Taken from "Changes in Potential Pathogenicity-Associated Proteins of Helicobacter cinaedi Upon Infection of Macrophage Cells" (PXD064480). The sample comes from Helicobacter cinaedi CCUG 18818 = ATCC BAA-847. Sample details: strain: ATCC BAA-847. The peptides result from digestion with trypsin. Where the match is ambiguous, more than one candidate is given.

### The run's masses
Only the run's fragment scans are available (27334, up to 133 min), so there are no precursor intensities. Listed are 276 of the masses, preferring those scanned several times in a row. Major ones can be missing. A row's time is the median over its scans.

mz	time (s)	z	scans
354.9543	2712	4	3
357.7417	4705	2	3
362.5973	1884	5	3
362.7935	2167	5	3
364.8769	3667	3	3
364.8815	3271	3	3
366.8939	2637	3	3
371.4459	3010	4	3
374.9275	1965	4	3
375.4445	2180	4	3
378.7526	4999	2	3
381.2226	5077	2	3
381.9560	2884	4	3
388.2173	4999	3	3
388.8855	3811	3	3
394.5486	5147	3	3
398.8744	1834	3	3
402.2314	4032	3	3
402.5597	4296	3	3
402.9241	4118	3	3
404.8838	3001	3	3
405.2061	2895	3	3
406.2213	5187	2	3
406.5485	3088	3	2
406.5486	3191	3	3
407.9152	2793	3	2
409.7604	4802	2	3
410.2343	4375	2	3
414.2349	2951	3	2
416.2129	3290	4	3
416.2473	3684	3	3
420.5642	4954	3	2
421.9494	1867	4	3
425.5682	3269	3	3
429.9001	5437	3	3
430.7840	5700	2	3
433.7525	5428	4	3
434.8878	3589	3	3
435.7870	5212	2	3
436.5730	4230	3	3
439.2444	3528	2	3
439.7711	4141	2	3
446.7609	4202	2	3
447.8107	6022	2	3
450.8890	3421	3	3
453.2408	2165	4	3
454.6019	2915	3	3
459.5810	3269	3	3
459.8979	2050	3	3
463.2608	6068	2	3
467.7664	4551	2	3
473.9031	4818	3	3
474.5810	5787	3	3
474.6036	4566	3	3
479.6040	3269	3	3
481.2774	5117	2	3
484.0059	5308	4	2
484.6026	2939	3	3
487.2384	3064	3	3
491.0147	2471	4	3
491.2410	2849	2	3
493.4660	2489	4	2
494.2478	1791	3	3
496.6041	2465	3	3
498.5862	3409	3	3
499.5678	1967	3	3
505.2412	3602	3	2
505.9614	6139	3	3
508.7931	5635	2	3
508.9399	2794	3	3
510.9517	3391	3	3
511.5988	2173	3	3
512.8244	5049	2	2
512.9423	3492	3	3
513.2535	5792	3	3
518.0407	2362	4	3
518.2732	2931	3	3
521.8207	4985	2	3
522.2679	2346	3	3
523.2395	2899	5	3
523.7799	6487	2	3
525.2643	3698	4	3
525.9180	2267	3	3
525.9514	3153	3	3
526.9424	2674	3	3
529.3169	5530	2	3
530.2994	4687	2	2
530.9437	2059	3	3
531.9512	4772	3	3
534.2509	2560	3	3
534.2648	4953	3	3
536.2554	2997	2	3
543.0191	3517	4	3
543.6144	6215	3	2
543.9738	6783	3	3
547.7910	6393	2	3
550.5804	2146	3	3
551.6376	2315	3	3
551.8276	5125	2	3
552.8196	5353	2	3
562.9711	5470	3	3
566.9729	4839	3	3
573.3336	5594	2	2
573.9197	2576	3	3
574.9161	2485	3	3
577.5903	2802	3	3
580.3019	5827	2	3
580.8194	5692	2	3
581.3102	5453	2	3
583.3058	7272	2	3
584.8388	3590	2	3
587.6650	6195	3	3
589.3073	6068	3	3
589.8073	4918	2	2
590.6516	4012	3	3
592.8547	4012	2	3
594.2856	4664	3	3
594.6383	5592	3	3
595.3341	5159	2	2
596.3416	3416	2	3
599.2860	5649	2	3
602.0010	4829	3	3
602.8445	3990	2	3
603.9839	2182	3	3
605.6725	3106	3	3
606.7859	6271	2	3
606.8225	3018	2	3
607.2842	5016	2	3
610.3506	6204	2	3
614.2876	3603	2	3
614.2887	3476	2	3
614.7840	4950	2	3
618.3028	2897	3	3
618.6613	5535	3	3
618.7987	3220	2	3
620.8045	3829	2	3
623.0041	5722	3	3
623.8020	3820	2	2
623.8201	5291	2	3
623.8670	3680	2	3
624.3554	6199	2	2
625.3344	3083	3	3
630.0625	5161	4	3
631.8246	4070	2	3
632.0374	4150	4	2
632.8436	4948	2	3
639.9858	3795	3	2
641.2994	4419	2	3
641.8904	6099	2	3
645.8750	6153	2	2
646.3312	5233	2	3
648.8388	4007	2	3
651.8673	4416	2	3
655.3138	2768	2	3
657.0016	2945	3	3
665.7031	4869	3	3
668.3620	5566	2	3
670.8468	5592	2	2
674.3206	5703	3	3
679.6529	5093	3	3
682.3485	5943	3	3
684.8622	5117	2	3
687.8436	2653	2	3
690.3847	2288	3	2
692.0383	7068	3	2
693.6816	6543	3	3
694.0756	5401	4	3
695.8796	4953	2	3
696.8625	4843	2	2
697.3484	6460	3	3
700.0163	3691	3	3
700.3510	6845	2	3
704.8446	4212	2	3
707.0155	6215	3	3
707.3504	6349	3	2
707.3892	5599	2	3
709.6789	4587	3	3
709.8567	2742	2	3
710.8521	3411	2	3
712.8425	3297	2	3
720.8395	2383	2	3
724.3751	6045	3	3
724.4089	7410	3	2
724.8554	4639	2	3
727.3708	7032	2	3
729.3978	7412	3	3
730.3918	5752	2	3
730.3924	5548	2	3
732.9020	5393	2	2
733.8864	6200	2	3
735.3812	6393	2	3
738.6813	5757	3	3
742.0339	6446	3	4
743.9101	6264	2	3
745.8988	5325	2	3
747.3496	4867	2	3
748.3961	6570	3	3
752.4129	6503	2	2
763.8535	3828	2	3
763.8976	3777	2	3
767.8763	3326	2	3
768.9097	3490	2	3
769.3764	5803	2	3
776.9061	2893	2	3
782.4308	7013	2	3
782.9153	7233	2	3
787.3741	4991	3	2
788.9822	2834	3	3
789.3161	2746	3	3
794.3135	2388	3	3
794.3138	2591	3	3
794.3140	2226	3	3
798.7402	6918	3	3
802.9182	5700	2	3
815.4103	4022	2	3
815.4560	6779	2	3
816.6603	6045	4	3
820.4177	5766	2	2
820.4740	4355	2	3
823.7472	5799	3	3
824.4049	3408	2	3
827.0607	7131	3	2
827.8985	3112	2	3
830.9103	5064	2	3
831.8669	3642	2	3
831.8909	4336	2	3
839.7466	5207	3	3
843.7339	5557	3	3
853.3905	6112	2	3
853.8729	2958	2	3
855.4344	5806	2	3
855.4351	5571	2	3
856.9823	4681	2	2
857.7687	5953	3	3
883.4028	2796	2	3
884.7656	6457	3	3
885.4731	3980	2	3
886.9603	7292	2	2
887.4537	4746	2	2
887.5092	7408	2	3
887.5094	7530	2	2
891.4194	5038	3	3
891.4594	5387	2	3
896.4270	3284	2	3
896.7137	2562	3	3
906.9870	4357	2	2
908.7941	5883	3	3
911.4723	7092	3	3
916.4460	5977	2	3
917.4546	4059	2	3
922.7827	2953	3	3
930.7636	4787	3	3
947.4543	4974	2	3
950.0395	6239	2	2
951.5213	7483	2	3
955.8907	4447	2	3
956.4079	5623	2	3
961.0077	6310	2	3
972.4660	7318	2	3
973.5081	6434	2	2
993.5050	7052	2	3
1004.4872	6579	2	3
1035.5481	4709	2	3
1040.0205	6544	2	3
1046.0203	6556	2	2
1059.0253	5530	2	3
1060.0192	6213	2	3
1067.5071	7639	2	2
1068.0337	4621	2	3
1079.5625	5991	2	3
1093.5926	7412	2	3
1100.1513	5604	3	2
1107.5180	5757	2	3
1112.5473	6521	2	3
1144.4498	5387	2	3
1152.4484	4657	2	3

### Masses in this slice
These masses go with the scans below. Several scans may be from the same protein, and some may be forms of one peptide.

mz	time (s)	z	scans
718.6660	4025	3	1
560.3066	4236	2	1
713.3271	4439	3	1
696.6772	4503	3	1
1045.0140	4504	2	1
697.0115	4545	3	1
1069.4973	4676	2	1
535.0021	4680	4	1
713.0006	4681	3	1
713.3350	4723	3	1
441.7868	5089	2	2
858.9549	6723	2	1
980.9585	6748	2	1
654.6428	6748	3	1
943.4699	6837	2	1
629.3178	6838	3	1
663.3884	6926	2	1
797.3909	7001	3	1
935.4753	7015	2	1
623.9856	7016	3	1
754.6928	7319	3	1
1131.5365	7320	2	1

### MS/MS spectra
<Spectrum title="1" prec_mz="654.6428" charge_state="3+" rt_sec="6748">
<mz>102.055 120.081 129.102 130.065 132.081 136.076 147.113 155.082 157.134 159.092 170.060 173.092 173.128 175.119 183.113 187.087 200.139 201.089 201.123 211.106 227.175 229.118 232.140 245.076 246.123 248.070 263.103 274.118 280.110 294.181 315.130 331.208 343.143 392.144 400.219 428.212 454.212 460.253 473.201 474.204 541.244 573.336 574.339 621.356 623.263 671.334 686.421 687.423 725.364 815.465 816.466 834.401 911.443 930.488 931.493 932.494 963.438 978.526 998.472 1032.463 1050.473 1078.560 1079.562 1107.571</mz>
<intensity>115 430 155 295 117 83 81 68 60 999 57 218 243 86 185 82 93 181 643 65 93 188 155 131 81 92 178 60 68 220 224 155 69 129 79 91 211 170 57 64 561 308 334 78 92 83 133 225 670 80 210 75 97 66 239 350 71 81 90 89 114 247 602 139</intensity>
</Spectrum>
Likeliest peptide: AENIKDYESWALSC[Carbamidomethyl]FK as its M+1 isotope
Confidence in the match: confident
From: 5-methyltetrahydropteroyltriglutamate--homocysteine S-methyltransferase (metE, A0AAI8QHW5)
Fragment matches: 102.055 imm. E | 120.081 imm. F | 129.102 y1-H2O | 136.076 imm. Y | 147.113 y1 | 159.092 imm. W | 173.092 a2 | 201.089 b2 | 294.181 y2 | 315.130 b3 | 400.219 a4 | 428.212 b4 | 454.212 y3 | 541.244 y4 | 671.334 b6 | 725.364 y6 | 834.401 b7 | 911.443 y7 | 963.438 b8 | 998.472 y8 | 1032.463 b9-H2O | 1050.473 b9

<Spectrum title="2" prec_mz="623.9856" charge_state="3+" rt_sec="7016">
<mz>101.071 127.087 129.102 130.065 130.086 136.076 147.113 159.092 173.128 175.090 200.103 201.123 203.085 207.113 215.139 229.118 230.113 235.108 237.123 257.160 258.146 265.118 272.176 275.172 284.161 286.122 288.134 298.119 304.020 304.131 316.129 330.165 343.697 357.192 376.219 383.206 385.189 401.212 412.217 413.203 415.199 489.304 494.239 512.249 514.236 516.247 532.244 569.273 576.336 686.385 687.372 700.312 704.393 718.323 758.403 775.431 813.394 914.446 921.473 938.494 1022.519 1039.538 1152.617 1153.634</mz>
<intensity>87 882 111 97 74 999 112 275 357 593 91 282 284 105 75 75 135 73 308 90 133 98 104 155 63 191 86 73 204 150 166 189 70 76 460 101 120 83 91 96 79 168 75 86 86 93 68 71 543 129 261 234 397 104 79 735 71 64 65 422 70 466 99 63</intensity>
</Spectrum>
Likeliest peptide: AMTVEWITYAQSLTQK
Confidence in the match: confident
From: 5-methyltetrahydropteroyltriglutamate--homocysteine S-methyltransferase (metE, A0AAI8QHW5)
Fragment matches: 101.071 imm. Q | 129.102 y1-H2O | 130.086 y1-NH3 | 136.076 imm. Y | 147.113 y1 | 159.092 imm. W | 173.128 int. TV-CO | 175.090 a2 | 200.103 int. AQ | 201.123 int. TV | 203.085 b2 | 207.113 int. YA-CO | 215.139 int. IT | 229.118 int. VE | 230.113 int. TQ | 235.108 int. YA | 237.123 int. TY-CO | 257.160 y2-H2O | 258.146 y2-NH3 | 265.118 int. TY | 275.172 y2 | 286.122 b3-H2O | 288.134 int. EW-CO | 298.119 int. EW-H2O | 304.131 b3 | 316.129 int. EW | 330.165 int. TVE | 343.697 y6-H2O++ | 376.219 y3 | 385.189 b4-H2O | 415.199 int. VEW | 489.304 y4 | 514.236 b5-H2O | 516.247 int. TVEW | 532.244 b5 | 576.336 y5 | 686.385 y6-H2O | 687.372 y6-NH3 | 700.312 b6-H2O | 704.393 y6 | 718.323 b6 | 758.403 y7-NH3 | 775.431 y7 | 813.394 b7-H2O | 914.446 b8-H2O | 921.473 y8-NH3 | 938.494 y8 | 1022.519 y9-NH3 | 1039.538 y9 | 1152.617 y10

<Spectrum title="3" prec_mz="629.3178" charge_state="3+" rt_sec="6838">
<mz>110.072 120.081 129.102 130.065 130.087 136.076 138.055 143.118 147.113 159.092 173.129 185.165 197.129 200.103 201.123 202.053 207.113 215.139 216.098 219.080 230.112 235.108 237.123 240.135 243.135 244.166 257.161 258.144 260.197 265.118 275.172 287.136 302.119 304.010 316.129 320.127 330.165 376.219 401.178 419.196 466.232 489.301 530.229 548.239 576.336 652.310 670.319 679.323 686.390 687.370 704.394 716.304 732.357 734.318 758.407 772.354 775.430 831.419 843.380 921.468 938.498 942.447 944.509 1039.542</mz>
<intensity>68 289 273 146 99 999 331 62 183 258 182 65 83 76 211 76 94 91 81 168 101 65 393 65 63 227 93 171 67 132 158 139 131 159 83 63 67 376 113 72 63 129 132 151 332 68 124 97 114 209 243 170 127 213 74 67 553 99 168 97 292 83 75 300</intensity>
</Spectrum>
Relative to scan 2, this peptide measures about 16.00 Da heavier. The peaks in common include that scan's y2, y3, y4, y5, y6, y7, y8 and y9. Moved by the same mass: that scan's b2 to 219.080, b3 to 320.127, b5 to 548.239, b6 to 734.318.
Likeliest peptide: AM[Oxidation]TVEWITYAQSLTQK
Confidence in the match: confident
From: 5-methyltetrahydropteroyltriglutamate--homocysteine S-methyltransferase (metE, A0AAI8QHW5)
Fragment matches: 129.102 y1-H2O | 130.087 y1-NH3 | 136.076 imm. Y | 147.113 y1 | 159.092 imm. W | 173.129 int. TV-CO | 197.129 int. IT-H2O | 200.103 int. AQ | 201.123 int. TV | 207.113 int. YA-CO | 215.139 int. IT | 216.098 int. QS | 219.080 b2 | 230.112 int. TQ | 235.108 int. YA | 237.123 int. TY-CO | 257.161 y2-H2O | 258.144 y2-NH3 | 265.118 int. TY | 275.172 y2 | 287.136 int. AQS | 302.119 b3-H2O | 316.129 int. EW | 320.127 b3 | 330.165 int. TVE | 376.219 y3 | 419.196 b4 | 489.301 y4 | 530.229 b5-H2O | 548.239 b5 | 576.336 y5 | 670.319 b6-CH4SO | 687.370 y6-NH3 | 704.394 y6 | 716.304 b6-H2O | 734.318 b6 | 758.407 y7-NH3 | 775.430 y7 | 921.468 y8-NH3 | 938.498 y8 | 1039.542 y9

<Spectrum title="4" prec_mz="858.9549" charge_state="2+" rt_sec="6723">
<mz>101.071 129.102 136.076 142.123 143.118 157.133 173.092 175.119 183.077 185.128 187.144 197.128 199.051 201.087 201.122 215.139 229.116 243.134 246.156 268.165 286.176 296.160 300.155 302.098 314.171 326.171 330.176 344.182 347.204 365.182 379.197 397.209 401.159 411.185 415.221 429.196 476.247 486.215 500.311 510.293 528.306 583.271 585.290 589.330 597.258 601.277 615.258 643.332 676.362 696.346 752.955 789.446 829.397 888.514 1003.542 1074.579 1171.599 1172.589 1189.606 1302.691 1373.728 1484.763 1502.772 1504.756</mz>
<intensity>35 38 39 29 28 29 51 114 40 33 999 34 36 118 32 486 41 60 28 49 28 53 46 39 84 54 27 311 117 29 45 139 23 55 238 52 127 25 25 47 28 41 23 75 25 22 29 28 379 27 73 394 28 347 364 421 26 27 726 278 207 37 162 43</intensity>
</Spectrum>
Likeliest peptide: TIEALDADVISIETAR
Confidence in the match: confident
From: 5-methyltetrahydropteroyltriglutamate--homocysteine S-methyltransferase (metE, A0AAI8QHW5)
Fragment matches: 157.133 int. AL-CO | 173.092 int. TA | 175.119 y1 | 183.077 int. EA-H2O | 185.128 int. AL | 187.144 a2 | 197.128 b2-H2O | 201.087 int. EA | 201.122 int. IS | 215.139 b2 | 229.116 int. LD | 243.134 int. IE | 246.156 y2 | 296.160 int. IEA-H2O | 300.155 int. ALD | 302.098 int. DAD | 314.171 int. IEA | 326.171 b3-H2O | 330.176 y3-NH3 | 344.182 b3 | 347.204 y3 | 397.209 b4-H2O | 415.221 b4 | 429.196 int. EALD | 476.247 y4 | 500.311 a5 | 510.293 b5-H2O | 528.306 b5 | 589.330 y5 | 643.332 b6 | 676.362 y6 | 789.446 y7 | 829.397 b8 | 888.514 y8 | 1003.542 y9 | 1074.579 y10 | 1171.599 y11-H2O | 1172.589 y11-NH3 | 1189.606 y11 | 1302.691 y12 | 1373.728 y13 | 1484.763 y14-H2O | 1502.772 y14

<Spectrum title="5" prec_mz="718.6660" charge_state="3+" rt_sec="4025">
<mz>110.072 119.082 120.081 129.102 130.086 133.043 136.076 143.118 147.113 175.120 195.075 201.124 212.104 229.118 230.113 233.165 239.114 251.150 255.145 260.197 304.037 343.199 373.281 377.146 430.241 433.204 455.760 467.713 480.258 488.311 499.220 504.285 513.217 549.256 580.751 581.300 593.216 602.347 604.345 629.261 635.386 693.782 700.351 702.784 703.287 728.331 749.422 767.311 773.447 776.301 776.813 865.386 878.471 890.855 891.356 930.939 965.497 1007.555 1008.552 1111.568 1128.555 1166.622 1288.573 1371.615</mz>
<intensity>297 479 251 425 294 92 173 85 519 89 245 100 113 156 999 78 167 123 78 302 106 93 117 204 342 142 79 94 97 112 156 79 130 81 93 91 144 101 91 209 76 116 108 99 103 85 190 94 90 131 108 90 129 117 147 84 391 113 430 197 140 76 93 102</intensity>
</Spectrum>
Likeliest peptide: TQIHTHM[Oxidation]C[Carbamidomethyl]YSEFNDIIK as its M+1 isotope
Confidence in the match: confident
From: 5-methyltetrahydropteroyltriglutamate--homocysteine S-methyltransferase (metE, A0AAI8QHW5)
Fragment matches: 110.072 imm. H | 120.081 imm. F | 129.102 y1-H2O | 130.086 y1-NH3 | 133.043 imm. C(cam) | 136.076 imm. Y | 147.113 y1 | 201.124 int. DI-CO | 212.104 b2-H2O | 229.118 int. DI | 230.113 b2 | 239.114 int. HT | 251.150 int. IH | 260.197 y2 | 343.199 b3 | 373.281 y3 | 377.146 int. FND | 433.204 b7++ | 480.258 b4 | 488.311 y4 | 513.217 b8++ | 581.300 b5 | 602.347 y5 | 629.261 b10-H2O++ | 693.782 b11-H2O++ | 700.351 b6-H2O | 702.784 b11++ | 703.287 b11++ 13C | 749.422 y6 | 767.311 b12-H2O++ | 865.386 b7 | 878.471 y7 | 890.855 b14++ | 891.356 b14++ 13C | 965.497 y8 | 1128.555 y9 | 1288.573 y10

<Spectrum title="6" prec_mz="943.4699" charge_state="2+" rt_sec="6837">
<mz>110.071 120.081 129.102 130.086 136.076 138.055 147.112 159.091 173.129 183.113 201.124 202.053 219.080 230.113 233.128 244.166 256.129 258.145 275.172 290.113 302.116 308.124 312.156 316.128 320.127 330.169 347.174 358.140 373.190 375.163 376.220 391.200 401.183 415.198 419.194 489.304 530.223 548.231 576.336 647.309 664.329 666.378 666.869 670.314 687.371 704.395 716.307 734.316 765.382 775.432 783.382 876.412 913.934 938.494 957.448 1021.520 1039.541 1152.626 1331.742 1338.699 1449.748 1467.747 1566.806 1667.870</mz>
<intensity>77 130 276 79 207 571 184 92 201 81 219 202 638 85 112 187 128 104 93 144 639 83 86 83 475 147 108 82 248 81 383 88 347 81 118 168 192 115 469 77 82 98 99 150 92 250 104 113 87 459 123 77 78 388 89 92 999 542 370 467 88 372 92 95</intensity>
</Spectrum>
Same neutral mass as scan 3, in a different charge state and at about the same time. Shared peaks include that scan's y2, y3, y4, y5, y6, y7, y8 and y9.
Likeliest peptide: AM[Oxidation]TVEWITYAQSLTQK
Confidence in the match: confident
From: 5-methyltetrahydropteroyltriglutamate--homocysteine S-methyltransferase (metE, A0AAI8QHW5)
Fragment matches: 129.102 y1-H2O | 130.086 y1-NH3 | 136.076 imm. Y | 147.112 y1 | 159.091 imm. W | 173.129 int. TV-CO | 183.113 int. TV-H2O | 201.124 int. TV | 219.080 b2 | 230.113 int. TQ | 256.129 b3-CH4SO | 258.145 y2-NH3 | 275.172 y2 | 302.116 b3-H2O | 316.128 int. EW | 320.127 b3 | 376.220 y3 | 391.200 a4 | 401.183 b4-H2O | 415.198 int. VEW | 419.194 b4 | 489.304 y4 | 530.223 b5-H2O | 576.336 y5 | 687.371 y6-NH3 | 704.395 y6 | 716.307 b6-H2O | 734.316 b6 | 775.432 y7 | 938.494 y8 | 1021.520 y9-H2O | 1039.541 y9 | 1152.626 y10 | 1338.699 y11 | 1449.748 y12-H2O | 1467.747 y12 | 1566.806 y13 | 1667.870 y14

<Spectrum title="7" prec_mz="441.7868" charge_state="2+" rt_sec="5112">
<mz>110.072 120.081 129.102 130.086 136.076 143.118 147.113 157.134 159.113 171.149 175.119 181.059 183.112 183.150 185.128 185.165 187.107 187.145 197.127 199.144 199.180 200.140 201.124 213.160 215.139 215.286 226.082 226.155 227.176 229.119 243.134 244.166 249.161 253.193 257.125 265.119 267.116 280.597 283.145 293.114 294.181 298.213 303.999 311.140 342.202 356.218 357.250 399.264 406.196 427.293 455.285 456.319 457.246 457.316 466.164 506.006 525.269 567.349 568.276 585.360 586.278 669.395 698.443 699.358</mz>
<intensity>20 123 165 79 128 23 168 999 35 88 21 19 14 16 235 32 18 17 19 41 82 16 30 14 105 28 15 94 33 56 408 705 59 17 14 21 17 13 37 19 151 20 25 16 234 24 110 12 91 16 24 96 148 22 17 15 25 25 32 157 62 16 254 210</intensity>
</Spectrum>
Likeliest peptide: ALLEVLPK
Confidence in the match: confident
From: 5-methyltetrahydropteroyltriglutamate--homocysteine S-methyltransferase (metE, A0AAI8QHW5)
Fragment matches: 129.102 y1-H2O | 130.086 y1-NH3 | 147.113 y1 | 157.134 a2 | 185.128 b2 | 185.165 int. VL-CO | 199.180 int. LL-CO | 201.124 int. EV-CO | 213.160 int. VL | 215.139 int. LE-CO | 226.155 y2-H2O | 227.176 int. LL | 229.119 int. EV | 243.134 int. LE | 244.166 y2 | 298.213 b3 | 342.202 int. LEV | 356.218 int. LLE | 357.250 y3 | 455.285 int. LLEV | 456.319 y4 | 567.349 y5-H2O | 585.360 y5 | 698.443 y6

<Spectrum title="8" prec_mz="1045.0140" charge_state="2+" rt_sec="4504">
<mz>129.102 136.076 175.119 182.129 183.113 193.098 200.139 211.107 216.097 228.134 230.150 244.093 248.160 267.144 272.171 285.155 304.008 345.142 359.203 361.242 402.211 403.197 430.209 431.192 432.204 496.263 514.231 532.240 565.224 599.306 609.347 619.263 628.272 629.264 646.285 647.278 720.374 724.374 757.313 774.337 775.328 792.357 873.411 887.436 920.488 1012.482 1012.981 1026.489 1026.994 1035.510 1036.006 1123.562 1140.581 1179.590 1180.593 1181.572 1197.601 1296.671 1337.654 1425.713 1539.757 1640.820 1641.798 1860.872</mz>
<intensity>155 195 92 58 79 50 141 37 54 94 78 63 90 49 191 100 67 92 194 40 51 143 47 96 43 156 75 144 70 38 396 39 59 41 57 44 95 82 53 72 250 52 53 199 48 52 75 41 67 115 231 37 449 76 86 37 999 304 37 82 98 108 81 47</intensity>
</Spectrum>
Likeliest peptide: QVGYTNEVGPGVYDIHSPR as its M+1 isotope
Confidence in the match: confident
From: 5-methyltetrahydropteroyltriglutamate--homocysteine S-methyltransferase (metE, A0AAI8QHW5)
Fragment matches: 136.076 imm. Y | 175.119 y1 | 200.139 a2 | 211.107 b2-NH3 | 216.097 int. TN | 228.134 b2 | 244.093 int. NE | 267.144 b3-H2O | 272.171 y2 | 285.155 b3 | 345.142 int. TNE | 359.203 y3 | 430.209 b4-H2O | 431.192 b4-NH3 | 496.263 y4 | 532.240 b5-NH3 | 599.306 y11++ | 609.347 y5 | 646.285 b6-NH3 | 724.374 y6 | 774.337 b7-H2O | 775.328 b7-NH3 | 792.357 b7 | 873.411 b8-H2O | 887.436 y7 | 1035.510 p-H2O++ | 1036.006 p-NH3++ | 1123.562 y10-NH3 | 1140.581 y10 | 1179.590 y11-H2O | 1180.593 y11-H2O 13C | 1197.601 y11 | 1296.671 y12 | 1425.713 y13 | 1539.757 y14 | 1860.872 y17

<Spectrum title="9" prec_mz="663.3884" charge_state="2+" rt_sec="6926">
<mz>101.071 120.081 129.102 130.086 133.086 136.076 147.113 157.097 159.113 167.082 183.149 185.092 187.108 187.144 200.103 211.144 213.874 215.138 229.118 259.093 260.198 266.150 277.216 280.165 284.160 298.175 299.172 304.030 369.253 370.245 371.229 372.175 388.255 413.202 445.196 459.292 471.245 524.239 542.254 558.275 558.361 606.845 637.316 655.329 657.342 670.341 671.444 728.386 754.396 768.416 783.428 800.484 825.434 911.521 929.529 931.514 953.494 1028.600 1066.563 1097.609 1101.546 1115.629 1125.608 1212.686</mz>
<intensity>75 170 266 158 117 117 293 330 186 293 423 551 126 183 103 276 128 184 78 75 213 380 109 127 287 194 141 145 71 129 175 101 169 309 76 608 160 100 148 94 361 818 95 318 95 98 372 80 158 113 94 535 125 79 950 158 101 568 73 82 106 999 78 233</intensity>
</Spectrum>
Likeliest peptide: IPSVEELVAQIK
Confidence in the match: confident
From: 5-methyltetrahydropteroyltriglutamate--homocysteine S-methyltransferase (metE, A0AAI8QHW5)
Fragment matches: 101.071 imm. Q | 129.102 y1-H2O | 130.086 y1-NH3 | 147.113 y1 | 157.097 int. PS-CO | 159.113 int. SV-CO | 167.082 int. PS-H2O | 183.149 a2 | 185.092 int. PS | 187.108 int. SV | 200.103 int. AQ | 211.144 b2 | 229.118 int. VE | 259.093 int. EE | 260.198 y2 | 266.150 int. PSV-H2O | 280.165 b3-H2O | 284.160 int. PSV | 298.175 b3 | 299.172 int. VAQ | 370.245 y3-H2O | 371.229 y3-NH3 | 372.175 int. EEL | 388.255 y3 | 413.202 int. PSVE | 445.196 int. SVEE | 459.292 y4 | 471.245 int. VEEL | 558.361 y5 | 606.845 y11++ | 637.316 b6-H2O | 655.329 b6 | 671.444 y6 | 768.416 b7 | 800.484 y7 | 911.521 y8-H2O | 929.529 y8 | 1028.600 y9 | 1115.629 y10 | 1212.686 y11

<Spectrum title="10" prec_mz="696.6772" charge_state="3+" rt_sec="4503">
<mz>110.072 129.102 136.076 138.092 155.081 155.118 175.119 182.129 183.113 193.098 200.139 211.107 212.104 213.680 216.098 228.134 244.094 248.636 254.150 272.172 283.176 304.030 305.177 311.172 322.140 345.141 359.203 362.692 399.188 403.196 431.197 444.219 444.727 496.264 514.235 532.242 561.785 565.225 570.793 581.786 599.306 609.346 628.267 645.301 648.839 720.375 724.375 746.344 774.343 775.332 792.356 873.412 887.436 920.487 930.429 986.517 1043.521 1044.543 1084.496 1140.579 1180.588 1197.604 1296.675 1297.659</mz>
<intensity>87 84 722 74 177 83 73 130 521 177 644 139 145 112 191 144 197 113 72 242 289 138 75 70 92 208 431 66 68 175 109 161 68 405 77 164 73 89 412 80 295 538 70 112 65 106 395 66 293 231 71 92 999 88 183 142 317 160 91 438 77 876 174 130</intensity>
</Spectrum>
Likeliest peptide: QVGYTNEVGPGVYDIHSPR
Confidence in the match: confident
From: 5-methyltetrahydropteroyltriglutamate--homocysteine S-methyltransferase (metE, A0AAI8QHW5)
Fragment matches: 110.072 imm. H | 136.076 imm. Y | 155.081 int. GP | 175.119 y1 | 200.139 a2 | 211.107 b2-NH3 | 212.104 int. GPG | 216.098 int. TN | 228.134 b2 | 244.094 int. NE | 248.636 y4++ | 254.150 int. VGP | 272.172 y2 | 305.177 y5++ | 311.172 int. VGPG | 322.140 int. GYT | 345.141 int. TNE | 359.203 y3 | 362.692 y6++ | 431.197 b4-NH3 | 444.219 y7++ | 496.264 y4 | 532.242 b5-NH3 | 561.785 y10-H2O++ | 570.793 y10++ | 599.306 y11++ | 609.346 y5 | 645.301 b6-H2O | 648.839 y12++ | 724.375 y6 | 774.343 b7-H2O | 775.332 b7-NH3 | 792.356 b7 | 873.412 b8-H2O | 887.436 y7 | 930.429 b9-H2O | 986.517 y8 | 1043.521 y9 | 1084.496 b11-H2O | 1140.579 y10 | 1180.588 y11-NH3 | 1197.604 y11 | 1296.675 y12

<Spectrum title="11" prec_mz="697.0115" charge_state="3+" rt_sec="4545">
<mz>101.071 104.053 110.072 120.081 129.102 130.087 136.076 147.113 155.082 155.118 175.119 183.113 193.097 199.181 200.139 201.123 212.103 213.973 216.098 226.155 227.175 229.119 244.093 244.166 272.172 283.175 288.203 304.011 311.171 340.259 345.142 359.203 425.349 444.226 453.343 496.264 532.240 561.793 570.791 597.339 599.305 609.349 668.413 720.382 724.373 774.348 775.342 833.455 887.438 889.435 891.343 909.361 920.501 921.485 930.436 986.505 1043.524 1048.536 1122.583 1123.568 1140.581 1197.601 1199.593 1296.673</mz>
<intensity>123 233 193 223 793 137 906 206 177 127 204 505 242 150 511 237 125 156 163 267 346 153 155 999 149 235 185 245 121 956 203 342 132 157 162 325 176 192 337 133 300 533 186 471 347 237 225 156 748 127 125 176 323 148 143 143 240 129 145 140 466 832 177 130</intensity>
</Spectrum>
Likeliest peptide: QVGYTNEVGPGVYDIHSPR as its M+1 isotope
Confidence in the match: confident
From: 5-methyltetrahydropteroyltriglutamate--homocysteine S-methyltransferase (metE, A0AAI8QHW5)
Fragment matches: 101.071 a1 | 110.072 imm. H | 136.076 imm. Y | 155.082 int. GP | 175.119 y1 | 200.139 a2 | 201.123 int. EV-CO | 212.103 int. GPG | 216.098 int. TN | 229.119 int. EV | 244.093 int. NE | 272.172 y2 | 311.171 int. VGPG | 345.142 int. TNE | 359.203 y3 | 444.226 y7++ | 496.264 y4 | 532.240 b5-NH3 | 561.793 y10-H2O++ | 570.791 y10++ | 599.305 y11++ | 609.349 y5 | 724.373 y6 | 774.348 b7-H2O | 887.438 y7 | 930.436 b9-H2O | 986.505 y8 | 1043.524 y9 | 1140.581 y10 | 1197.601 y11 | 1296.673 y12

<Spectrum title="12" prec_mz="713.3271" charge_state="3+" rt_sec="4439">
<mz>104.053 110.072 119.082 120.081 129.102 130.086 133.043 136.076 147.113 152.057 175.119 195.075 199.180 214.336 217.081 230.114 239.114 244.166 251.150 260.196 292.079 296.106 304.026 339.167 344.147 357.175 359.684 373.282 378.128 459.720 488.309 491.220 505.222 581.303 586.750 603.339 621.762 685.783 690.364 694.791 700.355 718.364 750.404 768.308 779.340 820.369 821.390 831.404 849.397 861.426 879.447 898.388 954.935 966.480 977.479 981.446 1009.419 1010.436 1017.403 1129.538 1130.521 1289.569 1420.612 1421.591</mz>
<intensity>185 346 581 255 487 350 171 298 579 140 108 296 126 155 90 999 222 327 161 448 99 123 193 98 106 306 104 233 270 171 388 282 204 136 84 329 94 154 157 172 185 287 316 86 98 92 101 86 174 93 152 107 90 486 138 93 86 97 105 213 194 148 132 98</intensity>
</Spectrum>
Likeliest peptide: TQIHTHMC[Carbamidomethyl]YSEFN[Deamidated]DIIK
Confidence in the match: confident
From: 5-methyltetrahydropteroyltriglutamate--homocysteine S-methyltransferase (metE, A0AAI8QHW5)
Fragment matches: 104.053 imm. M | 110.072 imm. H | 120.081 imm. F | 129.102 y1-H2O | 130.086 y1-NH3 | 133.043 imm. C(cam) | 136.076 imm. Y | 147.113 y1 | 217.081 int. SE | 230.114 b2 | 239.114 int. HT | 251.150 int. IH | 260.196 y2 | 292.079 int. MC[Carbamidomethyl] | 344.147 int. N[Deamidated]DI | 359.684 b6++ | 373.282 y3 | 378.128 int. FN[Deamidated]D | 488.309 y4 | 505.222 b8++ | 581.303 b5 | 586.750 b9++ | 603.339 y5 | 621.762 b10-NH3++ | 685.783 b11-H2O++ | 690.364 a6 | 694.791 b11++ | 700.355 b6-H2O | 718.364 b6 | 750.404 y6 | 779.340 y12++ | 831.404 b7-H2O | 849.397 b7 | 861.426 y7-H2O | 879.447 y7 | 898.388 y14++ | 954.935 y15++ | 966.480 y8 | 1129.538 y9 | 1289.569 y10 | 1420.612 y11

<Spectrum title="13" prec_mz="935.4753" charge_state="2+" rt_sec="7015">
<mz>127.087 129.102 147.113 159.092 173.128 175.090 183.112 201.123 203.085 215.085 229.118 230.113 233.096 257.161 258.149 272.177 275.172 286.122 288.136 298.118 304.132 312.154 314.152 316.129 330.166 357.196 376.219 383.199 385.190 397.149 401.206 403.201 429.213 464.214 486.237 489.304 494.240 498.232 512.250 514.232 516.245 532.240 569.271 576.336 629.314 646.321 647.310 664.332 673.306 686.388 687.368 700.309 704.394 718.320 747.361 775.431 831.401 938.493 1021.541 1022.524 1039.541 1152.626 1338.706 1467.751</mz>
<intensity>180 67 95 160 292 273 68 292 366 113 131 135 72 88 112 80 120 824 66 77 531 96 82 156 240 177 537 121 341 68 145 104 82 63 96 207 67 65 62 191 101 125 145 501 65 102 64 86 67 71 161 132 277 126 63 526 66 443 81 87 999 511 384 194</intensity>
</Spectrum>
The same neutral mass as scan 2, at another charge and at about the same time. Recurring here: scan 2's y3, y4, y5, y6, y7, y8, y9 and y10.
Likeliest peptide: AMTVEWITYAQSLTQK
Confidence in the match: confident
From: 5-methyltetrahydropteroyltriglutamate--homocysteine S-methyltransferase (metE, A0AAI8QHW5)
Fragment matches: 129.102 y1-H2O | 147.113 y1 | 159.092 imm. W | 173.128 int. TV-CO | 175.090 a2 | 183.112 int. TV-H2O | 201.123 int. TV | 203.085 b2 | 215.085 int. MT-H2O | 229.118 int. VE | 230.113 int. TQ | 233.096 int. MT | 257.161 y2-H2O | 275.172 y2 | 286.122 b3-H2O | 288.136 int. EW-CO | 298.118 int. EW-H2O | 304.132 b3 | 312.154 int. TVE-H2O | 316.129 int. EW | 330.166 int. TVE | 376.219 y3 | 385.190 b4-H2O | 403.201 b4 | 429.213 int. EWI | 464.214 int. TYAQ | 489.304 y4 | 514.232 b5-H2O | 516.245 int. TVEW | 532.240 b5 | 576.336 y5 | 686.388 y6-H2O | 687.368 y6-NH3 | 700.309 b6-H2O | 704.394 y6 | 718.320 b6 | 775.431 y7 | 831.401 b7 | 938.493 y8 | 1022.524 y9-NH3 | 1039.541 y9 | 1152.626 y10 | 1338.706 y11 | 1467.751 y12

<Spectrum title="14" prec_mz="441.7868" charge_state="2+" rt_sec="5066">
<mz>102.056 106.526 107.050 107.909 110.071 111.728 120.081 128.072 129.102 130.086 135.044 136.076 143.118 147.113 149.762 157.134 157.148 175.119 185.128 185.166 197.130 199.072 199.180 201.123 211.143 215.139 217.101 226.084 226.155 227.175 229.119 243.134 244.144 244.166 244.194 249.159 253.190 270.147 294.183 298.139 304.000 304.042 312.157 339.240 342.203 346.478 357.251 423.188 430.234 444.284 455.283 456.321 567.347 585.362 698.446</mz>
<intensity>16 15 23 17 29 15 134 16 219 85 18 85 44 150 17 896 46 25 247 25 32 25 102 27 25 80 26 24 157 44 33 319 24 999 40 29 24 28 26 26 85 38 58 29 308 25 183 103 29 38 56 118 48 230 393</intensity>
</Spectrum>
The same precursor as scan 7. The peaks in common include that scan's b2, y1, y2, y3, y4, y5 and y6.
Likeliest peptide: ALLEVLPK
Confidence in the match: confident
From: 5-methyltetrahydropteroyltriglutamate--homocysteine S-methyltransferase (metE, A0AAI8QHW5)
Fragment matches: 102.056 imm. E | 129.102 y1-H2O | 130.086 y1-NH3 | 147.113 y1 | 157.134 a2 | 185.128 b2 | 199.180 int. LL-CO | 201.123 int. EV-CO | 211.143 int. LP | 215.139 int. LE-CO | 226.155 y2-H2O | 227.175 int. LL | 229.119 int. EV | 243.134 int. LE | 244.166 y2 | 339.240 y3-H2O | 342.203 int. LEV | 357.251 y3 | 456.321 y4 | 567.347 y5-H2O | 585.362 y5 | 698.446 y6

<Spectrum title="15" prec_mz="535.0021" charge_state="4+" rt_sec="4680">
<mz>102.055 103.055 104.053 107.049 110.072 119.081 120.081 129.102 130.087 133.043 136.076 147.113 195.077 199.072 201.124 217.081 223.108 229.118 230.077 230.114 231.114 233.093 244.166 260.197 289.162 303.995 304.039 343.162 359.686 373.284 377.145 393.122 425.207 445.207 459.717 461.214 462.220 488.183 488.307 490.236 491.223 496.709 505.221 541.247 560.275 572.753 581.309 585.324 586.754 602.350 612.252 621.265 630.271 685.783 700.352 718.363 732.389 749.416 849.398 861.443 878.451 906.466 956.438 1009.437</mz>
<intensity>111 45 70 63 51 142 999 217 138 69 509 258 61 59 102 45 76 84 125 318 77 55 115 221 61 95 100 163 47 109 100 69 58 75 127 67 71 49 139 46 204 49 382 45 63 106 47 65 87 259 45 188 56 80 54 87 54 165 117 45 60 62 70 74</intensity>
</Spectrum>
Compared with scan 12, the neutral mass is about 0.98 Da lighter. The peaks in common include that scan's b6++, b7, b8++, b9++, y1, y2, y3 and y4. Shifted by that mass: that scan's y5 to 602.350, y6 to 749.416, y7 to 878.451.
Likeliest peptide: TQIHTHMC[Carbamidomethyl]YSEFNDIIK
Confidence in the match: confident
From: 5-methyltetrahydropteroyltriglutamate--homocysteine S-methyltransferase (metE, A0AAI8QHW5)
Fragment matches: 102.055 imm. E | 104.053 imm. M | 110.072 imm. H | 120.081 imm. F | 129.102 y1-H2O | 130.087 y1-NH3 | 133.043 imm. C(cam) | 136.076 imm. Y | 147.113 y1 | 199.072 int. SE-H2O | 201.124 int. DI-CO | 217.081 int. SE | 229.118 int. DI | 230.077 int. ND | 230.114 b2 | 260.197 y2 | 343.162 int. NDI | 359.686 b6++ | 373.284 y3 | 377.145 int. FND | 425.207 b7++ | 488.307 y4 | 496.709 b8-NH3++ | 505.221 b8++ | 581.309 b5 | 585.324 y5-NH3 | 586.754 b9++ | 602.350 y5 | 621.265 b10-H2O++ | 630.271 b10++ | 685.783 b11-H2O++ | 700.352 b6-H2O | 718.363 b6 | 732.389 y6-NH3 | 749.416 y6 | 849.398 b7 | 861.443 y7-NH3 | 878.451 y7 | 1009.437 b8

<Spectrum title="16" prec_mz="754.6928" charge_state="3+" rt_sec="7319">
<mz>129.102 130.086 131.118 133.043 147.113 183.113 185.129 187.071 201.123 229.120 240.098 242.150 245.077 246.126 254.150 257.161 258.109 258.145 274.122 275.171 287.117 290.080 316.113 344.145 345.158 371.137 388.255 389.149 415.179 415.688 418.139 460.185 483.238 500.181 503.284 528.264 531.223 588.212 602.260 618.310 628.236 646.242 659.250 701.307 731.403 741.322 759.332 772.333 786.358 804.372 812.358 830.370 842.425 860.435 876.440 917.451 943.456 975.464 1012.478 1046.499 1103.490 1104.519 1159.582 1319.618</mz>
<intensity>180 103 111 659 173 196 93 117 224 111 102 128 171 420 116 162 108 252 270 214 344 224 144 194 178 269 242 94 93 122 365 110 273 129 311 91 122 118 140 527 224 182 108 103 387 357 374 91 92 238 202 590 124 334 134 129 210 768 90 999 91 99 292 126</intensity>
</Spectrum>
Likeliest peptide: EVC[Carbamidomethyl]EQLALC[Carbamidomethyl]IADEIDDLQK
Confidence in the match: confident
From: 5-methyltetrahydropteroyltriglutamate--homocysteine S-methyltransferase (metE, A0AAI8QHW5)
Fragment matches: 129.102 y1-H2O | 130.086 y1-NH3 | 133.043 imm. C(cam) | 147.113 y1 | 185.129 int. LA | 187.071 int. AD | 201.123 a2 | 229.120 b2 | 240.098 int. EQ-H2O | 242.150 int. QL | 245.077 int. DE | 246.126 int. LC[Carbamidomethyl]-CO | 257.161 y2-H2O | 258.109 int. EQ | 258.145 y2-NH3 | 274.122 int. LC[Carbamidomethyl] | 275.171 y2 | 290.080 int. C[Carbamidomethyl]E | 316.113 int. ADE | 344.145 int. IDD | 345.158 int. ALC[Carbamidomethyl] | 371.137 b3-H2O | 388.255 y3 | 389.149 b3 | 418.139 int. C[Carbamidomethyl]EQ | 460.185 int. C[Carbamidomethyl]IAD | 500.181 b4-H2O | 503.284 y4 | 531.223 int. C[Carbamidomethyl]EQL | 618.310 y5 | 628.236 b5-H2O | 741.322 b6-H2O | 759.332 b6 | 812.358 b7-H2O | 830.370 b7 | 842.425 y7-H2O | 860.435 y7 | 943.456 b8 | 975.464 y8 | 1046.499 y9 | 1103.490 b9 | 1159.582 y10 | 1319.618 y11

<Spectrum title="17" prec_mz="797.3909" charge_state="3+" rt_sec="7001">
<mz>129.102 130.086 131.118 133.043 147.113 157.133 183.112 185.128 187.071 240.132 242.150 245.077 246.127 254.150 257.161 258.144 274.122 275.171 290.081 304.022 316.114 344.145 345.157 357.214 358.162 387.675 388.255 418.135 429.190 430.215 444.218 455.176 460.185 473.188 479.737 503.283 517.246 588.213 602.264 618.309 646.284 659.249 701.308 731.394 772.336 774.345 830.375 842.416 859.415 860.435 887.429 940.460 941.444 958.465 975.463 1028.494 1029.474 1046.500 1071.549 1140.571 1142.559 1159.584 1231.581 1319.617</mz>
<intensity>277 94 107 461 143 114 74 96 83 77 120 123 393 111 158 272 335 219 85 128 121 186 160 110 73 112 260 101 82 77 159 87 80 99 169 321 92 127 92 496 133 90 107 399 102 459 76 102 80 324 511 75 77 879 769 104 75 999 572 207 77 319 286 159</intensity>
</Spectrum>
Relative to scan 16, the neutral mass is about 128.09 Da heavier. Shared peaks include that scan's y3, y4, y5, y7, y8, y9, y10 and y11. Moved by the same mass: scan 16's b2 to 357.214 (b3 here), b3 to 517.246 (b4 here), b6 to 887.429 (b7 here), b7 to 958.465 (b8 here), b8 to 1071.549 (b9 here).
Likeliest peptide: KEVC[Carbamidomethyl]EQLALC[Carbamidomethyl]IADEIDDLQK
Confidence in the match: confident
From: 5-methyltetrahydropteroyltriglutamate--homocysteine S-methyltransferase (metE, A0AAI8QHW5)
Fragment matches: 129.102 y1-H2O | 130.086 y1-NH3 | 133.043 imm. C(cam) | 147.113 y1 | 157.133 int. LA-CO | 185.128 int. LA | 187.071 int. AD | 240.132 b2-H2O | 242.150 int. QL | 245.077 int. DE | 246.127 int. LC[Carbamidomethyl]-CO | 257.161 y2-H2O | 258.144 b2 | 274.122 int. LC[Carbamidomethyl] | 275.171 y2 | 290.081 int. C[Carbamidomethyl]E | 316.114 int. ADE | 344.145 int. IDD | 345.157 int. ALC[Carbamidomethyl] | 357.214 b3 | 358.162 int. DEI | 387.675 b6++ | 388.255 y3 | 444.218 b7++ | 460.185 int. C[Carbamidomethyl]IAD | 473.188 int. DEID | 479.737 b8++ | 503.283 y4 | 517.246 b4 | 618.309 y5 | 646.284 b5 | 731.394 y6 | 774.345 b6 | 860.435 y7 | 887.429 b7 | 940.460 b8-H2O | 941.444 b8-NH3 | 958.465 b8 | 975.463 y8 | 1028.494 y9-H2O | 1029.474 y9-NH3 | 1046.500 y9 | 1071.549 b9 | 1142.559 y10-NH3 | 1159.584 y10 | 1231.581 b10 | 1319.617 y11

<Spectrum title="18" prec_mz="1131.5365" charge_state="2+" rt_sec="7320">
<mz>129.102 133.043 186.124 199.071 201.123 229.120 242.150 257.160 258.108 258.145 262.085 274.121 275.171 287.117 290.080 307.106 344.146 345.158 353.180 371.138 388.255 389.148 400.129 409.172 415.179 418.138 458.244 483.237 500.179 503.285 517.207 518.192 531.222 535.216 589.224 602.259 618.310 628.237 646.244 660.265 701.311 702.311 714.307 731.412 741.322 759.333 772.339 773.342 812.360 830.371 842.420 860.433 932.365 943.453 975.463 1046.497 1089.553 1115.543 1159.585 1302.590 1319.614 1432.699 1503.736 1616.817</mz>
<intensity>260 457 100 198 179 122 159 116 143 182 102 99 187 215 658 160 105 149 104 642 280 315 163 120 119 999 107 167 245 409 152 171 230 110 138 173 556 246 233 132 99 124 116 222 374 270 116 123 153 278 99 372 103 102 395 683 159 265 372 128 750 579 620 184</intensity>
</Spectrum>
Same neutral mass as scan 16, in a different charge state and at about the same time. The peaks in common include scan 16's y3, y4, y5, y7, y8, y9, y10 and y11.
Likeliest peptide: EVC[Carbamidomethyl]EQLALC[Carbamidomethyl]IADEIDDLQK
Confidence in the match: confident
From: 5-methyltetrahydropteroyltriglutamate--homocysteine S-methyltransferase (metE, A0AAI8QHW5)
Fragment matches: 129.102 y1-H2O | 133.043 imm. C(cam) | 201.123 a2 | 229.120 b2 | 242.150 int. QL | 257.160 y2-H2O | 258.108 int. EQ | 258.145 y2-NH3 | 262.085 int. C[Carbamidomethyl]E-CO | 274.121 int. LC[Carbamidomethyl] | 275.171 y2 | 290.080 int. C[Carbamidomethyl]E | 344.146 int. IDD | 345.158 int. ALC[Carbamidomethyl] | 371.138 b3-H2O | 388.255 y3 | 389.148 b3 | 400.129 int. C[Carbamidomethyl]EQ-H2O | 418.138 int. C[Carbamidomethyl]EQ | 458.244 int. LALC[Carbamidomethyl] | 500.179 b4-H2O | 503.285 y4 | 517.207 int. VC[Carbamidomethyl]EQ | 518.192 b4 | 531.222 int. C[Carbamidomethyl]EQL | 618.310 y5 | 628.237 b5-H2O | 646.244 b5 | 741.322 b6-H2O | 759.333 b6 | 812.360 b7-H2O | 830.371 b7 | 842.420 y7-H2O | 860.433 y7 | 943.453 b8 | 975.463 y8 | 1046.497 y9 | 1159.585 y10 | 1302.590 y11-NH3 | 1319.614 y11 | 1432.699 y12 | 1503.736 y13 | 1616.817 y14

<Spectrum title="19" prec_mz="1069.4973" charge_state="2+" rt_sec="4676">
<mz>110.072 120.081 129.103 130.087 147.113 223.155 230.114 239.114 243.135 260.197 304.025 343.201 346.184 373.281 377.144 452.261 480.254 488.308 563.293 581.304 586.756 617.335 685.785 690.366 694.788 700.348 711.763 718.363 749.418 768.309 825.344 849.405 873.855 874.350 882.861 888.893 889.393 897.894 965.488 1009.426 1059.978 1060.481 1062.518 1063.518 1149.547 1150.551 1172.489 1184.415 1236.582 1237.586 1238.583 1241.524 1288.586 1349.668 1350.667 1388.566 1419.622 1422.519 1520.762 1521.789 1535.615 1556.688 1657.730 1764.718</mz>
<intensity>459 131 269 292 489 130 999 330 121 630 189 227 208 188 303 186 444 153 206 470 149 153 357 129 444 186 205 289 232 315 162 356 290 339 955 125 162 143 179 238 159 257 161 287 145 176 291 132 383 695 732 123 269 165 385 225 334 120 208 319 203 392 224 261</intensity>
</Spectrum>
Likeliest peptide: TQIHTHMC[Carbamidomethyl]YSEFNDIIK as its M+1 isotope
Confidence in the match: confident
From: 5-methyltetrahydropteroyltriglutamate--homocysteine S-methyltransferase (metE, A0AAI8QHW5)
Fragment matches: 110.072 imm. H | 120.081 imm. F | 129.103 y1-H2O | 130.087 y1-NH3 | 147.113 y1 | 230.114 b2 | 239.114 int. HT | 260.197 y2 | 343.201 b3 | 373.281 y3 | 377.144 int. FND | 452.261 a4 | 480.254 b4 | 488.308 y4 | 563.293 b5-H2O | 581.304 b5 | 586.756 b9++ | 685.785 b11-H2O++ | 690.366 a6 | 694.788 b11++ | 700.348 b6-H2O | 718.363 b6 | 749.418 y6 | 768.309 b12++ | 825.344 b13++ | 849.405 b7 | 873.855 b14-H2O++ | 874.350 b14-NH3++ | 882.861 b14++ | 888.893 y14-H2O++ | 889.393 y14-NH3++ | 897.894 y14++ | 965.488 y8 | 1009.426 b8 | 1059.978 p-H2O++ | 1060.481 p-NH3++ | 1172.489 b9 | 1241.524 b10-H2O | 1288.586 y10 | 1388.566 b11 | 1419.622 y11 | 1535.615 b12 | 1556.688 y12 | 1657.730 y13 | 1764.718 b14

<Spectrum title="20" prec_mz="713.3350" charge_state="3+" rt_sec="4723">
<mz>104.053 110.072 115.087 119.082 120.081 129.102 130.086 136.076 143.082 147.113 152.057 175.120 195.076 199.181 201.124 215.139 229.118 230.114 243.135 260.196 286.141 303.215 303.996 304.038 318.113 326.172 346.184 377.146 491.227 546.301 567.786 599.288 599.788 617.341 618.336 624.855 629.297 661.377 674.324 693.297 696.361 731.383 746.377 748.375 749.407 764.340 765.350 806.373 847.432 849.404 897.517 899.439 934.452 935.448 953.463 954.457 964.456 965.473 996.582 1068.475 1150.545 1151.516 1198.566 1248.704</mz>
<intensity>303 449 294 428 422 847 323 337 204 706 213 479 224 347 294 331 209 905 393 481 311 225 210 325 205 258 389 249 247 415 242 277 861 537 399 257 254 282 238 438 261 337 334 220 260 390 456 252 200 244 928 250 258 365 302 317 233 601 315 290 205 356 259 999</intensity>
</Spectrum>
Likeliest peptide: TQIHTHMC[Carbamidomethyl]YSEFNDIIK as its M+1 isotope
Confidence in the match: probable
From: 5-methyltetrahydropteroyltriglutamate--homocysteine S-methyltransferase (metE, A0AAI8QHW5)
Fragment matches: 104.053 imm. M | 110.072 imm. H | 120.081 imm. F | 129.102 y1-H2O | 130.086 y1-NH3 | 136.076 imm. Y | 147.113 y1 | 230.114 b2 | 260.196 y2 | 326.172 b3-NH3 | 377.146 int. FND | 849.404 b7

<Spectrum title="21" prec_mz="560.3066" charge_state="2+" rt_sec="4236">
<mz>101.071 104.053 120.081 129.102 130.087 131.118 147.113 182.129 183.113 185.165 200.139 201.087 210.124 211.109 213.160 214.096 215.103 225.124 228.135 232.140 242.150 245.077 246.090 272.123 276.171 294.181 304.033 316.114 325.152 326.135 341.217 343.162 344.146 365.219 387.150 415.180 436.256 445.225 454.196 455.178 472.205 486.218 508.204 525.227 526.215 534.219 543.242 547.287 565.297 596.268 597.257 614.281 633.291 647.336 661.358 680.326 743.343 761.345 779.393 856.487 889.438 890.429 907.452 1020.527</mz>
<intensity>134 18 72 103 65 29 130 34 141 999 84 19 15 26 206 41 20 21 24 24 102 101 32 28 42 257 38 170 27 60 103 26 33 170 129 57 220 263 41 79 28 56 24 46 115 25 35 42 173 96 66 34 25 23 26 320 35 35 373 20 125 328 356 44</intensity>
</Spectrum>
Likeliest peptide: VIQVDEAAFK
Confidence in the match: confident
From: 5-methyltetrahydropteroyltriglutamate--homocysteine S-methyltransferase (metE, A0AAI8QHW5)
Fragment matches: 101.071 imm. Q | 120.081 imm. F | 129.102 y1-H2O | 130.087 y1-NH3 | 147.113 y1 | 185.165 a2 | 200.139 int. QV-CO | 201.087 int. EA | 213.160 b2 | 215.103 int. VD | 228.135 int. QV | 242.150 int. IQ | 245.077 int. DE | 272.123 int. EAA | 276.171 y2-H2O | 294.181 y2 | 316.114 int. DEA | 326.135 int. VDE-H2O | 341.217 b3 | 343.162 int. QVD | 344.146 int. VDE | 365.219 y3 | 387.150 int. DEAA | 415.180 int. VDEA | 436.256 y4 | 445.225 y8-H2O++ | 472.205 int. QVDE | 547.287 y5-H2O | 565.297 y5 | 680.326 y6 | 779.393 y7 | 889.438 y8-H2O | 890.429 y8-NH3 | 907.452 y8 | 1020.527 y9

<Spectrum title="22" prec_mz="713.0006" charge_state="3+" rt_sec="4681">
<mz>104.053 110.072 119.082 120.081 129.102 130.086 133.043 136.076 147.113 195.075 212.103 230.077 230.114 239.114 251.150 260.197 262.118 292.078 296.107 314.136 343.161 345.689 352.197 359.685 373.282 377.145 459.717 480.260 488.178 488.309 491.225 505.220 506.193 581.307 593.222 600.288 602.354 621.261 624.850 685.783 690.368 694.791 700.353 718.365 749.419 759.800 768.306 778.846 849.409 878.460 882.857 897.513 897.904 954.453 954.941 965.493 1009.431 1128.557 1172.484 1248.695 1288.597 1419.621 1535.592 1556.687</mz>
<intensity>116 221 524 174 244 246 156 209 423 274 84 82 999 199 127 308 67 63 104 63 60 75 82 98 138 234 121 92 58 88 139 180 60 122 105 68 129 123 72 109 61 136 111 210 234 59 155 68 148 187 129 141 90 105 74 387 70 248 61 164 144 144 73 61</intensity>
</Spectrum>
The same neutral mass as scan 15, at another charge and at about the same time. The peaks in common include scan 15's b8++, y1, y2, y3, y4, y5, y6 and y7.
Likeliest peptide: TQIHTHMC[Carbamidomethyl]YSEFNDIIK
Confidence in the match: confident
From: 5-methyltetrahydropteroyltriglutamate--homocysteine S-methyltransferase (metE, A0AAI8QHW5)
Fragment matches: 104.053 imm. M | 110.072 imm. H | 120.081 imm. F | 129.102 y1-H2O | 130.086 y1-NH3 | 133.043 imm. C(cam) | 136.076 imm. Y | 147.113 y1 | 212.103 b2-H2O | 230.077 int. ND | 230.114 b2 | 239.114 int. HT | 251.150 int. IH | 260.197 y2 | 262.118 int. FN | 292.078 int. MC[Carbamidomethyl] | 343.161 int. NDI | 352.197 int. IHT | 359.685 b6++ | 373.282 y3 | 377.145 int. FND | 480.260 b4 | 488.309 y4 | 505.220 b8++ | 581.307 b5 | 602.354 y5 | 621.261 b10-H2O++ | 685.783 b11-H2O++ | 690.368 a6 | 694.791 b11++ | 700.353 b6-H2O | 718.365 b6 | 749.419 y6 | 759.800 b12-NH3++ | 778.846 y12++ | 849.409 b7 | 878.460 y7 | 882.857 b14++ | 897.904 y14++ | 954.453 y15++ | 965.493 y8 | 1009.431 b8 | 1128.557 y9 | 1172.484 b9 | 1288.597 y10 | 1419.621 y11 | 1556.687 y12

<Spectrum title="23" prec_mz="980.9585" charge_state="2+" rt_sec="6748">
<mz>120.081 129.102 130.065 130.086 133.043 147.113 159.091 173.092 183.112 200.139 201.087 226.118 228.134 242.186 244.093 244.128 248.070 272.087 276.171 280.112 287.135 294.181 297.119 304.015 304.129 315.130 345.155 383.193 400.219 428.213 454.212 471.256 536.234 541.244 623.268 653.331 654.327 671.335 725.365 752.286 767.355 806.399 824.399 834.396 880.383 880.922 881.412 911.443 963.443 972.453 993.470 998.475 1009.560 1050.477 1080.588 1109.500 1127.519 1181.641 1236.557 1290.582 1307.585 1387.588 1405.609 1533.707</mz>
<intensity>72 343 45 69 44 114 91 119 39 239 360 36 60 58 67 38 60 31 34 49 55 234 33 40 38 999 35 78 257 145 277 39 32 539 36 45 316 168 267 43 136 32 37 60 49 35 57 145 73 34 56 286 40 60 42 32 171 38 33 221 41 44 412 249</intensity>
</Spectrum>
Likeliest peptide: AENIKDYESWALSC[Carbamidomethyl]FK
Confidence in the match: confident
From: 5-methyltetrahydropteroyltriglutamate--homocysteine S-methyltransferase (metE, A0AAI8QHW5)
Fragment matches: 120.081 imm. F | 129.102 y1-H2O | 130.086 y1-NH3 | 133.043 imm. C(cam) | 147.113 y1 | 159.091 imm. W | 173.092 a2 | 200.139 int. NI-CO | 201.087 b2 | 228.134 int. NI | 242.186 int. IK | 244.093 int. EN | 244.128 int. KD | 248.070 int. SC[Carbamidomethyl] | 276.171 y2-H2O | 287.135 a3 | 294.181 y2 | 297.119 b3-H2O | 315.130 b3 | 345.155 int. SWA | 400.219 a4 | 428.213 b4 | 454.212 y3 | 471.256 int. NIKD | 536.234 int. KDYE | 541.244 y4 | 653.331 b6-H2O | 654.327 y5 | 671.335 b6 | 725.365 y6 | 767.355 y12++ | 806.399 a7 | 834.396 b7 | 880.922 y14++ | 911.443 y7 | 963.443 b8 | 972.453 p-NH3++ | 998.475 y8 | 1050.477 b9 | 1109.500 y9-H2O | 1127.519 y9 | 1236.557 b10 | 1290.582 y10 | 1307.585 b11 | 1387.588 y11-H2O | 1405.609 y11 | 1533.707 y12

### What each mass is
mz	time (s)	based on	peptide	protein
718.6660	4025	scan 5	TQIHTHM[Oxidation]C[Carbamidomethyl]YSEFNDIIK as its M+1 isotope	metE
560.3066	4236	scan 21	VIQVDEAAFK	metE
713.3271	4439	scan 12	TQIHTHMC[Carbamidomethyl]YSEFN[Deamidated]DIIK	metE
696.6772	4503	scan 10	QVGYTNEVGPGVYDIHSPR	metE
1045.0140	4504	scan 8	QVGYTNEVGPGVYDIHSPR as its M+1 isotope	metE
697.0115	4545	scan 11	QVGYTNEVGPGVYDIHSPR as its M+1 isotope	metE
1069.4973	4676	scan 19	TQIHTHMC[Carbamidomethyl]YSEFNDIIK as its M+1 isotope	metE
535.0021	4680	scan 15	TQIHTHMC[Carbamidomethyl]YSEFNDIIK	metE
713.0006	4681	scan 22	TQIHTHMC[Carbamidomethyl]YSEFNDIIK	metE
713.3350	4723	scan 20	TQIHTHMC[Carbamidomethyl]YSEFNDIIK as its M+1 isotope	metE
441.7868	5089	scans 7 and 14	ALLEVLPK	metE
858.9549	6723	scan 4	TIEALDADVISIETAR	metE
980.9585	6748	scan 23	AENIKDYESWALSC[Carbamidomethyl]FK	metE
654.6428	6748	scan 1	AENIKDYESWALSC[Carbamidomethyl]FK as its M+1 isotope	metE
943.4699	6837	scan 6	AM[Oxidation]TVEWITYAQSLTQK	metE
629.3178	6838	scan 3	AM[Oxidation]TVEWITYAQSLTQK	metE
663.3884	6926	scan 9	IPSVEELVAQIK	metE
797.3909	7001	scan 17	KEVC[Carbamidomethyl]EQLALC[Carbamidomethyl]IADEIDDLQK	metE
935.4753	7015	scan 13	AMTVEWITYAQSLTQK	metE
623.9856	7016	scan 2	AMTVEWITYAQSLTQK	metE
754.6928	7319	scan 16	EVC[Carbamidomethyl]EQLALC[Carbamidomethyl]IADEIDDLQK	metE
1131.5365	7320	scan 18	EVC[Carbamidomethyl]EQLALC[Carbamidomethyl]IADEIDDLQK	metE

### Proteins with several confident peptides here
- Scans 1, 2, 3, 4, 5, 6, 7, 8, 9, 10, 11, 12, 13, 14, 15, 16, 17, 18, 19, 20, 21, 22 and 23: 10 peptides of 5-methyltetrahydropteroyltriglutamate--homocysteine S-methyltransferase (metE, A0AAI8QHW5). These scans cover residues 530-545, 570-589, 594-603, 610-625, 635-667 and 678-716 of its 751 residues.